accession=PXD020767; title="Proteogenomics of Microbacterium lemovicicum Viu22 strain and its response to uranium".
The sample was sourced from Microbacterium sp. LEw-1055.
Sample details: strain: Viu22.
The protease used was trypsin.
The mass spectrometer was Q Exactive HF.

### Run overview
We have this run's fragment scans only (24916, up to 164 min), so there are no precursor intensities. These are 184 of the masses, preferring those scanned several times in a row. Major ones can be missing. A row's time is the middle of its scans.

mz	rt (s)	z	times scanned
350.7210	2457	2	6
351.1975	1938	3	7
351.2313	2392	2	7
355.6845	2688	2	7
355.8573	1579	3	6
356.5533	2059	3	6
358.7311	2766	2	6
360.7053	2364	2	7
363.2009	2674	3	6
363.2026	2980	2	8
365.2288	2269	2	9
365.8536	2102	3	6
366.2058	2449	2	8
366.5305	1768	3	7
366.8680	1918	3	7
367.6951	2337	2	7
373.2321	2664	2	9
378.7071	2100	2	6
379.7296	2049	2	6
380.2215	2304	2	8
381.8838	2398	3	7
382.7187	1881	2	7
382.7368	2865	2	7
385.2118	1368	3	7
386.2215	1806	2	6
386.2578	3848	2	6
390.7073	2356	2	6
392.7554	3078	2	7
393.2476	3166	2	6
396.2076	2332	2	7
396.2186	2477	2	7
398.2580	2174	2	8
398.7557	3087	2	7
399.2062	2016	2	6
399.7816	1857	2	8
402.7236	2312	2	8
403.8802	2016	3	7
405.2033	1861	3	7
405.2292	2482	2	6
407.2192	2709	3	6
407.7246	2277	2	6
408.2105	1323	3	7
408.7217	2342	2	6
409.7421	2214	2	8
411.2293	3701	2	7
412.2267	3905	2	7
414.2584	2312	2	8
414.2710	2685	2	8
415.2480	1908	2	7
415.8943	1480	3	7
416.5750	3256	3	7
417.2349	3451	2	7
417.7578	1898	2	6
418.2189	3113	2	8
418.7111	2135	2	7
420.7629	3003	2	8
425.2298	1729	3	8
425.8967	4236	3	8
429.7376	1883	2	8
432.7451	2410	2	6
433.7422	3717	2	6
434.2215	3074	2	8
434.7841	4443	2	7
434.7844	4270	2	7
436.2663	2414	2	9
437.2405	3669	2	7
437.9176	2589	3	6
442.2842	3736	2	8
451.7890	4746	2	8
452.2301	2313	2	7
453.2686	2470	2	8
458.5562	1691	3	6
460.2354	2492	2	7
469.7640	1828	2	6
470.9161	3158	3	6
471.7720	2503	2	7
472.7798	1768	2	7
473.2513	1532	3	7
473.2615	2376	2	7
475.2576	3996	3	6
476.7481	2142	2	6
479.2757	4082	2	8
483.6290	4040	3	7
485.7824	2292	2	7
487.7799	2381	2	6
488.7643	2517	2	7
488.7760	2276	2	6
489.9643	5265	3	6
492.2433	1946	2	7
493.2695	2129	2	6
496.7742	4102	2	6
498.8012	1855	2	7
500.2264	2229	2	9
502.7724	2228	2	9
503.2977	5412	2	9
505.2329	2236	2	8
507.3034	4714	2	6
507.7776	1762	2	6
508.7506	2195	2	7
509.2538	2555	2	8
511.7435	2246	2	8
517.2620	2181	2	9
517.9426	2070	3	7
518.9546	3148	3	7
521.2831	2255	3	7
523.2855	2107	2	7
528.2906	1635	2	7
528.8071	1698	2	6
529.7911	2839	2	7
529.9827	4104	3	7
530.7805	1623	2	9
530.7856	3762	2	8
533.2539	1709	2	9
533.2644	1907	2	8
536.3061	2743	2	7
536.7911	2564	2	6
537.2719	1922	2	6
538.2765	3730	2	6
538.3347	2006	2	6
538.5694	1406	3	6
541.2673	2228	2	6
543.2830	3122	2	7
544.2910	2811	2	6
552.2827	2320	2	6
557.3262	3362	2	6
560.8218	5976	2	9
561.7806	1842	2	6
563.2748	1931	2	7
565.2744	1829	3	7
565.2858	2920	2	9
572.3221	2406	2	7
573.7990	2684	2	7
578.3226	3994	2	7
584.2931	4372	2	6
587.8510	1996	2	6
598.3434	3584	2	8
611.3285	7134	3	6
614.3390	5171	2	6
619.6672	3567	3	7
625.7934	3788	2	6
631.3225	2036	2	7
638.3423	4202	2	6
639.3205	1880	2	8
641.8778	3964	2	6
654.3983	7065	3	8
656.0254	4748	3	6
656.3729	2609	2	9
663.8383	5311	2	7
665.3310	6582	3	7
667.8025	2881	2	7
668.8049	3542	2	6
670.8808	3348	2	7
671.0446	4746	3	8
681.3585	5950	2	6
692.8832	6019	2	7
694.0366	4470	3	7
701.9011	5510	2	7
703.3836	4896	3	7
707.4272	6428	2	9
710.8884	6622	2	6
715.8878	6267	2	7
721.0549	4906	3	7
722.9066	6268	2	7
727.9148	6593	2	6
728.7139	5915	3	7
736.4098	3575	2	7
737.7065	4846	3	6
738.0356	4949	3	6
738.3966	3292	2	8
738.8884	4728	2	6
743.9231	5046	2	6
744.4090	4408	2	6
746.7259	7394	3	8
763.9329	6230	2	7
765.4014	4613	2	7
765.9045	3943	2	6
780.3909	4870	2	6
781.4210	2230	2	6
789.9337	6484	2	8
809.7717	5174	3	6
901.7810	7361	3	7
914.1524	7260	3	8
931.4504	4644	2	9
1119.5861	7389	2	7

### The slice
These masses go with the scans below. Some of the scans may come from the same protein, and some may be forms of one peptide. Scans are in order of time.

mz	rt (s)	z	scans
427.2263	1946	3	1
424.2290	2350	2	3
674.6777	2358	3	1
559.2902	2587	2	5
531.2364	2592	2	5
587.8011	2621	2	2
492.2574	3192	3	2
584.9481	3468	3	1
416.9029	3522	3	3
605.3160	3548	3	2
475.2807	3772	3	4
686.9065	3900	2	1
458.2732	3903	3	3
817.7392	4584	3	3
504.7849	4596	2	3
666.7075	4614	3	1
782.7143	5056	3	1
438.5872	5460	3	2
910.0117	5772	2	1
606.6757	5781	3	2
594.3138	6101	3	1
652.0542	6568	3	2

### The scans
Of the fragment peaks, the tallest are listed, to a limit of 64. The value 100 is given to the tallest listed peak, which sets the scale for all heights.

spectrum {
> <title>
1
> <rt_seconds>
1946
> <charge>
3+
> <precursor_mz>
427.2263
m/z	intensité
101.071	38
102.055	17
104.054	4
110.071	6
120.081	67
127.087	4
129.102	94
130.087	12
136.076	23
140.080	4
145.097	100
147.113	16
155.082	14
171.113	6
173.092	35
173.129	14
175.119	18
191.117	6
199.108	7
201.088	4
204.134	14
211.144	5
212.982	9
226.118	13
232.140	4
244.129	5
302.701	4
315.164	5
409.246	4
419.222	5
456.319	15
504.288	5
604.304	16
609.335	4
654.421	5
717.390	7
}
Peptide: TAFDKLNASQGK - high
Annotation: y1 at 147.113, y2 at 204.134, y4 at 419.222, y6 at 604.304, y7 at 717.390, b2 at 173.092, y1-H2O at 129.102, y1-NH3 at 130.087, y3-NH3 at 315.164, b2-H2O at 155.082, a2 at 145.097, internal DK at 244.129, imm Q at 101.071, imm F at 120.081

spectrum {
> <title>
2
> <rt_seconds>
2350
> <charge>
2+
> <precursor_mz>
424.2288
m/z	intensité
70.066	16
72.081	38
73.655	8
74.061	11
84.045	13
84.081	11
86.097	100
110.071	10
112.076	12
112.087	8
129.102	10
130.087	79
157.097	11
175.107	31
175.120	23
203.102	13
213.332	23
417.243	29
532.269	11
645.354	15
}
Peptide: TTLDIER - fairly high; alternatively TTLDLER - very low
Annotation (top candidate): y1 at 175.120, y3 at 417.243, y4 at 532.269, y5 at 645.354, b2 at 203.102, a1 at 74.061, a2 at 175.107, imm E-H2O at 84.045, imm L/I at 86.097, imm R-NH3 at 112.087

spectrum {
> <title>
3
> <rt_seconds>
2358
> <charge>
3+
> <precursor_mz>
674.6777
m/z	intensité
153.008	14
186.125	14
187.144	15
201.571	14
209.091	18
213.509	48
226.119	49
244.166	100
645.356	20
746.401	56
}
Peptide: DKGTGKEQSMTITGGSSLPK - low
Annotation: y2 at 244.166, y7 at 645.356, y8 at 746.401, b2-H2O at 226.119, internal KG at 186.125

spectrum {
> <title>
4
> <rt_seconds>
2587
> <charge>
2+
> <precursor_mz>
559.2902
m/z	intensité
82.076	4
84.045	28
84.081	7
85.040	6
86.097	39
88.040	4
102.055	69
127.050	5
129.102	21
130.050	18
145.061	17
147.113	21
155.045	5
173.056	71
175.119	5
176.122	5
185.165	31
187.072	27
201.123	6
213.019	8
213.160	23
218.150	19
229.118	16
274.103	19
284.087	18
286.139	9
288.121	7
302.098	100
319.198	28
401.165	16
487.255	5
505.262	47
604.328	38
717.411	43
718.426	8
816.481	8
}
Peptide: DGEVLVGETAK - high
Annotation: y1 at 147.113, y2 at 218.150, y3 at 319.198, y5 at 505.262, y6 at 604.328, y7 at 717.411, y8 at 816.481, b2 at 173.056, b3 at 302.098, b4 at 401.165, y1-H2O at 129.102, y2-NH3 at 201.123, y5-H2O at 487.255, b2-H2O at 155.045, b3-H2O at 284.087, a1 at 88.040, a2 at 145.061, a3 at 274.103, internal VL-CO at 185.165, internal GE at 187.072, internal VL at 213.160, internal EV at 229.118, internal GEV at 286.139, internal GET at 288.121, imm E-H2O at 84.045, imm K-NH3 at 84.081, imm L/I at 86.097, imm E at 102.055

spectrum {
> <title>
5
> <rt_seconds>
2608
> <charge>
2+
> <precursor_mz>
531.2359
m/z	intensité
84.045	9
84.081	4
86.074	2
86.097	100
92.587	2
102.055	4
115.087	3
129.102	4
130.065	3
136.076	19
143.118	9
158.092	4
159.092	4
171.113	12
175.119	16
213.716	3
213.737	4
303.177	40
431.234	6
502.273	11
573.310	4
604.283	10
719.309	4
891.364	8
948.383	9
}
Peptide: LGGDDWDQR - high
Annotation: y1 at 175.119, y2 at 303.177, y4 at 604.283, y5 at 719.309, y7 at 891.364, y8 at 948.383, b2 at 171.113, y1-NH3 at 158.092, a2 at 143.118, imm Q-NH3 at 84.045, imm L/I at 86.097, imm W at 159.092

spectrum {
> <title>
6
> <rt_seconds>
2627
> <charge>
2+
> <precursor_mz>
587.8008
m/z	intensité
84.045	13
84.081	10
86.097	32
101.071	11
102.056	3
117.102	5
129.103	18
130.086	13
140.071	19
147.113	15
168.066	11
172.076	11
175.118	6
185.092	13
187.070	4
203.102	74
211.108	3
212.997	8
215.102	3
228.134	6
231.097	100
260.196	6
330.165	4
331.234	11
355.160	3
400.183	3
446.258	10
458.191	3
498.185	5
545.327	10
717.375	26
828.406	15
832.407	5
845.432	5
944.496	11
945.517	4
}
Peptide: TEVQGDVDALK - high
Annotation: y1 at 147.113, y2 at 260.196, y3 at 331.234, y4 at 446.258, y5 at 545.327, y7 at 717.375, y8 at 845.432, y9 at 944.496, b2 at 231.097, b3 at 330.165, y1-H2O at 129.103, y1-NH3 at 130.086, y8-NH3 at 828.406, a2 at 203.102, internal DA at 187.070, internal DV at 215.102, internal VQ at 228.134, internal VQGD at 400.183, imm E-H2O at 84.045, imm K-NH3 at 84.081, imm L/I at 86.097, imm Q at 101.071, imm E at 102.056

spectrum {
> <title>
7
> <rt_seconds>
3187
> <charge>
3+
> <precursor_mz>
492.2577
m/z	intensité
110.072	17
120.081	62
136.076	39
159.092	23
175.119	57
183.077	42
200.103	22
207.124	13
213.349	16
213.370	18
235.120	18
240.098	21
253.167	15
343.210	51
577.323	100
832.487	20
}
Peptide: AQQEWAALPHPAR - fairly high
Annotation: y1 at 175.119, y3 at 343.210, y5 at 577.323, y8 at 832.487, b2 at 200.103, b2-NH3 at 183.077, internal PH-CO at 207.124, internal PH at 235.120, imm H at 110.072, imm W at 159.092

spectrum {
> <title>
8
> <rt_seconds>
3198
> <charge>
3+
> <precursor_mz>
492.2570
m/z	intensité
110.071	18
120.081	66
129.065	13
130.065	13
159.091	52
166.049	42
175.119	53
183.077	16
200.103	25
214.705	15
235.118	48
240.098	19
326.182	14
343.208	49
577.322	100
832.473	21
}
Same precursor as scan 7 and at about the same time. Recurring here: scan 7's b2, y1, y3, y5 and y8.
Peptide: AQQEWAALPHPAR - fairly high
Annotation: y1 at 175.119, y3 at 343.208, y5 at 577.322, y8 at 832.473, b2 at 200.103, y3-NH3 at 326.182, b2-NH3 at 183.077, internal PH at 235.118, imm H at 110.071, imm W at 159.091

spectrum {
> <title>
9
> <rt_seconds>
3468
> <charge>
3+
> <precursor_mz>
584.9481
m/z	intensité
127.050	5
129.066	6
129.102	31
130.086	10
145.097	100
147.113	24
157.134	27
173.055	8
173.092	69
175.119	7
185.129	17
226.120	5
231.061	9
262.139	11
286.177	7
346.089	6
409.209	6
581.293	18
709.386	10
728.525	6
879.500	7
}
Peptide: TALAGDDDDAVKTAFDK - high
Annotation: y1 at 147.113, y2 at 262.139, y3 at 409.209, y5 at 581.293, y6 at 709.386, y8 at 879.500, b2 at 173.092, b3 at 286.177, y1-H2O at 129.102, y1-NH3 at 130.086, a2 at 145.097, internal AG at 129.066, internal AL-CO at 157.134, internal GD at 173.055, internal AL at 185.129, internal DD at 231.061, internal DDD at 346.089

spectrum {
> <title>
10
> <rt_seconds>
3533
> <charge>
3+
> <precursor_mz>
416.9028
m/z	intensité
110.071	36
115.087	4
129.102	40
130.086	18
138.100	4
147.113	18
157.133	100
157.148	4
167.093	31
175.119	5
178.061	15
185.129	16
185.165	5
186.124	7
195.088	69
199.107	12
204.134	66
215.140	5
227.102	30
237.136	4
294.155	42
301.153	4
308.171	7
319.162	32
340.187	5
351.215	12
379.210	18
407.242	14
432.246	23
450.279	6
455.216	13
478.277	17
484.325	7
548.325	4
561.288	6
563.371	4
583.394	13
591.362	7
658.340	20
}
Peptide: unassigned

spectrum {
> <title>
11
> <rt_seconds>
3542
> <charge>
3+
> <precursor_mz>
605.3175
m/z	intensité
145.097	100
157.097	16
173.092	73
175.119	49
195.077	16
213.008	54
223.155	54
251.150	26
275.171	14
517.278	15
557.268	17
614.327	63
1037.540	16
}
Peptide: HLYRPFESGLPSPTGR - fairly high
Annotation: y1 at 175.119, y5 at 517.278, y6 at 614.327, b2 at 251.150, a2 at 223.155

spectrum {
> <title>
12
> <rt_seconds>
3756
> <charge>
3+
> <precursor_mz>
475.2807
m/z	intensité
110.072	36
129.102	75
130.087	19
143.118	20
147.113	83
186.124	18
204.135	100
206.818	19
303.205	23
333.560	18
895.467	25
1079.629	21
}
Peptide: IGAEVRPGDILVGK - fairly high
Annotation: y1 at 147.113, y2 at 204.135, y3 at 303.205, b9 at 895.467, y1-H2O at 129.102, y1-NH3 at 130.087, y2-H2O at 186.124, a2 at 143.118

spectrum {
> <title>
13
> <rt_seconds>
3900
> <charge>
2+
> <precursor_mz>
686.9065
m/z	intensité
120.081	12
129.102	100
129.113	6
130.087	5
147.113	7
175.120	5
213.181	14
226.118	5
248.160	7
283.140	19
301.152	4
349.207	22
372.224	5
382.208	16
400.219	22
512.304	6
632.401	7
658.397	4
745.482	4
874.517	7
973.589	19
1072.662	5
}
Peptide: GDKVVELGLITTK - high
Annotation: y1 at 147.113, y2 at 248.160, y3 at 349.207, y6 at 632.401, y7 at 745.482, y8 at 874.517, y9 at 973.589, y10 at 1072.662, y12^2 at 658.397, b3 at 301.152, b4 at 400.219, y1-H2O at 129.102, y1-NH3 at 130.087, b3-H2O at 283.140, b4-H2O at 382.208, a4 at 372.224

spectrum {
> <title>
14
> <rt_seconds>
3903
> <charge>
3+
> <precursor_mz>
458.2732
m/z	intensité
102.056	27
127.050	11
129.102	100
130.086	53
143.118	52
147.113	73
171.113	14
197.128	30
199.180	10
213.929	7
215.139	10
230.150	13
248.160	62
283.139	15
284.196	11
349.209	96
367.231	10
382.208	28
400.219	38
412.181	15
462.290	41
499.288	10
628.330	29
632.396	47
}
Same neutral mass as scan 13, at another charge and at about the same time. The peaks in common include that scan's b4, y1, y2, y3 and y6.
Peptide: GDKVVELGLITTK - high
Annotation: y1 at 147.113, y2 at 248.160, y3 at 349.209, y4 at 462.290, y6 at 632.396, b4 at 400.219, b5 at 499.288, b6 at 628.330, y1-H2O at 129.102, y1-NH3 at 130.086, y2-H2O at 230.150, b3-H2O at 283.139, b4-H2O at 382.208, internal LG-CO at 143.118, internal LG at 171.113, internal IT-H2O at 197.128, internal IT at 215.139, internal LGL at 284.196, imm E at 102.056

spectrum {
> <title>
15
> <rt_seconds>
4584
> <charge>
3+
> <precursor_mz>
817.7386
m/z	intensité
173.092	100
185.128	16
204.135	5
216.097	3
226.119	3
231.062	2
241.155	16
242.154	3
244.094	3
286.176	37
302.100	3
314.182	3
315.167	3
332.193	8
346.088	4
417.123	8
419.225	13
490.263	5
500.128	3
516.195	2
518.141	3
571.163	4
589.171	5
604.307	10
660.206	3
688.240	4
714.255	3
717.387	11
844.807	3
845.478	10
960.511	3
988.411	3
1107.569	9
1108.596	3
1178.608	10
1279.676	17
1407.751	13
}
Compared with scan 9, this peptide measures about 698.37 Da heavier. The peaks in common include that scan's b2 and b3. Moved by the same mass: scan 9's y1 to 845.478 (y8 here), y2 to 960.511 (y9 here), y3 to 1107.569 (y10 here), y5 to 1279.676 (y12 here), y6 to 1407.751 (y13 here).
Peptide: TALAGDDDDAVKTAFDKLNASQGK - high
Annotation: y2 at 204.135, y3 at 332.193, y4 at 419.225, y5 at 490.263, y6 at 604.307, y7 at 717.387, y8 at 845.478, y9 at 960.511, y10 at 1107.569, y11 at 1178.608, y12 at 1279.676, y13 at 1407.751, b2 at 173.092, b3 at 286.176, y3-H2O at 314.182, y3-NH3 at 315.167, internal AL at 185.128, internal SQ at 216.097, internal DD at 231.062, internal AGD at 244.094, internal DDA at 302.100, internal DDD at 346.088, internal DDDA at 417.123

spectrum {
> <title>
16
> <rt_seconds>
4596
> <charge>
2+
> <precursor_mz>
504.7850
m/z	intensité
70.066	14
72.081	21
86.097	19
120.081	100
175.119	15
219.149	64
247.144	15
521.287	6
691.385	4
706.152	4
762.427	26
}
Peptide: FVAGLAGFAR - fairly high
Annotation: y1 at 175.119, y5 at 521.287, y7 at 691.385, y8 at 762.427, b2 at 247.144, a2 at 219.149, imm V at 72.081, imm L/I at 86.097, imm F at 120.081

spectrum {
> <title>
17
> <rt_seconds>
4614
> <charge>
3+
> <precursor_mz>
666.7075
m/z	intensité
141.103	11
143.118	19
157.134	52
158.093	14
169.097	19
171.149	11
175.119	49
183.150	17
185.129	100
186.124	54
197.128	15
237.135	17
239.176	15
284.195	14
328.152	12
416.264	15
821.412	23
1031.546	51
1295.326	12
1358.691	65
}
Peptide: unidentified

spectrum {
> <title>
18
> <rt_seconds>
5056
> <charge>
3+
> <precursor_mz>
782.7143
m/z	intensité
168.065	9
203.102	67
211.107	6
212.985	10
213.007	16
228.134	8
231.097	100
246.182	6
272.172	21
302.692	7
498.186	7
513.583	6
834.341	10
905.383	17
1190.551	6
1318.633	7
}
Peptide: TEVQGDVDALKTALAGDDDDAVK - fairly high
Annotation: y2 at 246.182, y8 at 834.341, y9 at 905.383, y12 at 1190.551, y13 at 1318.633, b2 at 231.097, a2 at 203.102, internal VQ at 228.134

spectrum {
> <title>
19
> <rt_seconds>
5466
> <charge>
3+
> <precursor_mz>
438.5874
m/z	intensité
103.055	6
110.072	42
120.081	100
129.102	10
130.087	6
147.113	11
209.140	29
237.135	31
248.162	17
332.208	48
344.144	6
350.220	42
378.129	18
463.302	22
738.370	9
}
Peptide: HVLIIFDDLTK - high
Annotation: y1 at 147.113, y2 at 248.162, y6 at 738.370, b2 at 237.135, b3 at 350.220, b4 at 463.302, y1-H2O at 129.102, y1-NH3 at 130.087, b3-H2O at 332.208, a2 at 209.140, internal DDL at 344.144, internal FDD at 378.129, imm H at 110.072, imm F at 120.081

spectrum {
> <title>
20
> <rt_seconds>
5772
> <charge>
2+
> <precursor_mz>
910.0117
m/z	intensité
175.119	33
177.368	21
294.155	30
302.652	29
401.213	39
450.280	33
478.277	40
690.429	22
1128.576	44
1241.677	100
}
Peptide: ALVGHVLATALELEPER picked at isotope +1 - fairly high
Annotation: y1 at 175.119, y3 at 401.213, y10 at 1128.576, y11 at 1241.677, b5 at 478.277, b7 at 690.429, a5 at 450.280, internal VGH at 294.155

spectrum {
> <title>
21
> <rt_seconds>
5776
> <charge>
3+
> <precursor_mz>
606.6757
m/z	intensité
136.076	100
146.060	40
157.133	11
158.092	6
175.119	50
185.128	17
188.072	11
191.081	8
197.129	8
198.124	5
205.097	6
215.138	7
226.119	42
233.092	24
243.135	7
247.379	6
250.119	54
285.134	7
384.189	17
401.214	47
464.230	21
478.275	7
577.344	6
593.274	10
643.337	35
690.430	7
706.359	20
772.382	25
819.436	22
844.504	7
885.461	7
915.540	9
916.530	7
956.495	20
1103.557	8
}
Peptide: ALVGHVLATALELEPER - high
Annotation: y1 at 175.119, y3 at 401.214, y5 at 643.337, y6 at 772.382, y7 at 885.461, y8 at 956.495, b2 at 185.128, b5 at 478.275, b6 at 577.344, b7 at 690.430, y1-NH3 at 158.092, y3-NH3 at 384.189, b9-H2O at 844.504, b10-H2O at 915.540, a2 at 157.133

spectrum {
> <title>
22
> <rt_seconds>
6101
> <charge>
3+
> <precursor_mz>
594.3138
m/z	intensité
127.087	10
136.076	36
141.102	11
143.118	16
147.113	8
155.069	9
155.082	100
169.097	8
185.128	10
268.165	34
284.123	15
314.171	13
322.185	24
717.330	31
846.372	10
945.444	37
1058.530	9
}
Peptide: AAPGILAEIVEHEEFR - fairly high
Annotation: y2 at 322.185, y5 at 717.330, y6 at 846.372, y7 at 945.444, y8 at 1058.530, internal PGI at 268.165, internal LAE at 314.171

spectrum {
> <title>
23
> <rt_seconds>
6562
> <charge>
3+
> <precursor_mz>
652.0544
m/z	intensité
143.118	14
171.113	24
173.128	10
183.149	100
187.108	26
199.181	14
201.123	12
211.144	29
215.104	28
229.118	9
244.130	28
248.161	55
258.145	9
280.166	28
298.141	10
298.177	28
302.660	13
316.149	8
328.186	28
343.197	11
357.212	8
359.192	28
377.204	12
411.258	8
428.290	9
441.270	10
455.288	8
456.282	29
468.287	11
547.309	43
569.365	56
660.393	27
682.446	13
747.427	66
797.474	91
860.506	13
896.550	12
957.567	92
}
Peptide: KDVLLIDVTPLSLGIETK - high
Annotation: y2 at 248.161, y3 at 377.204, y5 at 547.309, y6 at 660.393, y7 at 747.427, y8 at 860.506, y9 at 957.567, b2 at 244.130, b3 at 343.197, b4 at 456.282, b5 at 569.365, b6 at 682.446, b7 at 797.474, b8 at 896.550, y3-H2O at 359.192, a4 at 428.290, internal LG-CO at 143.118, internal LG at 171.113, internal VT-CO at 173.128, internal PL-CO at 183.149, internal DV-CO at 187.108, internal VT at 201.123, internal PL at 211.144, internal DV at 215.104, internal ID at 229.118, internal SLG at 258.145, internal VTP-H2O at 280.166, internal DVT-H2O at 298.141, internal VTP at 298.177, internal DVT at 316.149, internal DVL at 328.186, internal VTPL at 411.258, internal DVLL at 441.270, internal LLID at 455.288

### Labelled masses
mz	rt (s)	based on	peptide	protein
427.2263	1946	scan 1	TAFDKLNASQGK	dnaK
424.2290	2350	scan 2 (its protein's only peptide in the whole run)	TTLDIER	ATP-dependent endonuclease (A0A4Y3QIK7) (rests on one peptide)
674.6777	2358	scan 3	DKGTGKEQSMTITGGSSLPK (uncertain)	dnaK, if the peptide is right
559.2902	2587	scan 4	DGEVLVGETAK	dnaK
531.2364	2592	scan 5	LGGDDWDQR	dnaK
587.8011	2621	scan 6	TEVQGDVDALK	dnaK
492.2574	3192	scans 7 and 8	AQQEWAALPHPAR	-
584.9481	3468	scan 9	TALAGDDDDAVKTAFDK	dnaK
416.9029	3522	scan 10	unassigned	-
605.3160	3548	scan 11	HLYRPFESGLPSPTGR	-
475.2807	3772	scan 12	IGAEVRPGDILVGK	rpoB
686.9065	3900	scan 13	GDKVVELGLITTK	-
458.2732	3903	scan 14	GDKVVELGLITTK	-
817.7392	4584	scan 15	TALAGDDDDAVKTAFDKLNASQGK	dnaK
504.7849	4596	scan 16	FVAGLAGFAR	-
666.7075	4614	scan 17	unassigned	-
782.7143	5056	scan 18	TEVQGDVDALKTALAGDDDDAVK	dnaK
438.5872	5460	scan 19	HVLIIFDDLTK	-
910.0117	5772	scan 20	ALVGHVLATALELEPER picked at isotope +1	-
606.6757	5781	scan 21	ALVGHVLATALELEPER	-
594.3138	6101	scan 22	AAPGILAEIVEHEEFR	-
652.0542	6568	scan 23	KDVLLIDVTPLSLGIETK	dnaK

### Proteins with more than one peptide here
- Scans 1, 4, 5, 6, 9, 15, 18 and 23: 8 peptides of Chaperone protein DnaK (dnaK, A0A147F7I9, Microbacterium testaceum). These scans cover residues 45-55, 203-211, 363-380 and 539-573 of its 623 residues. Scan 3 may belong here too.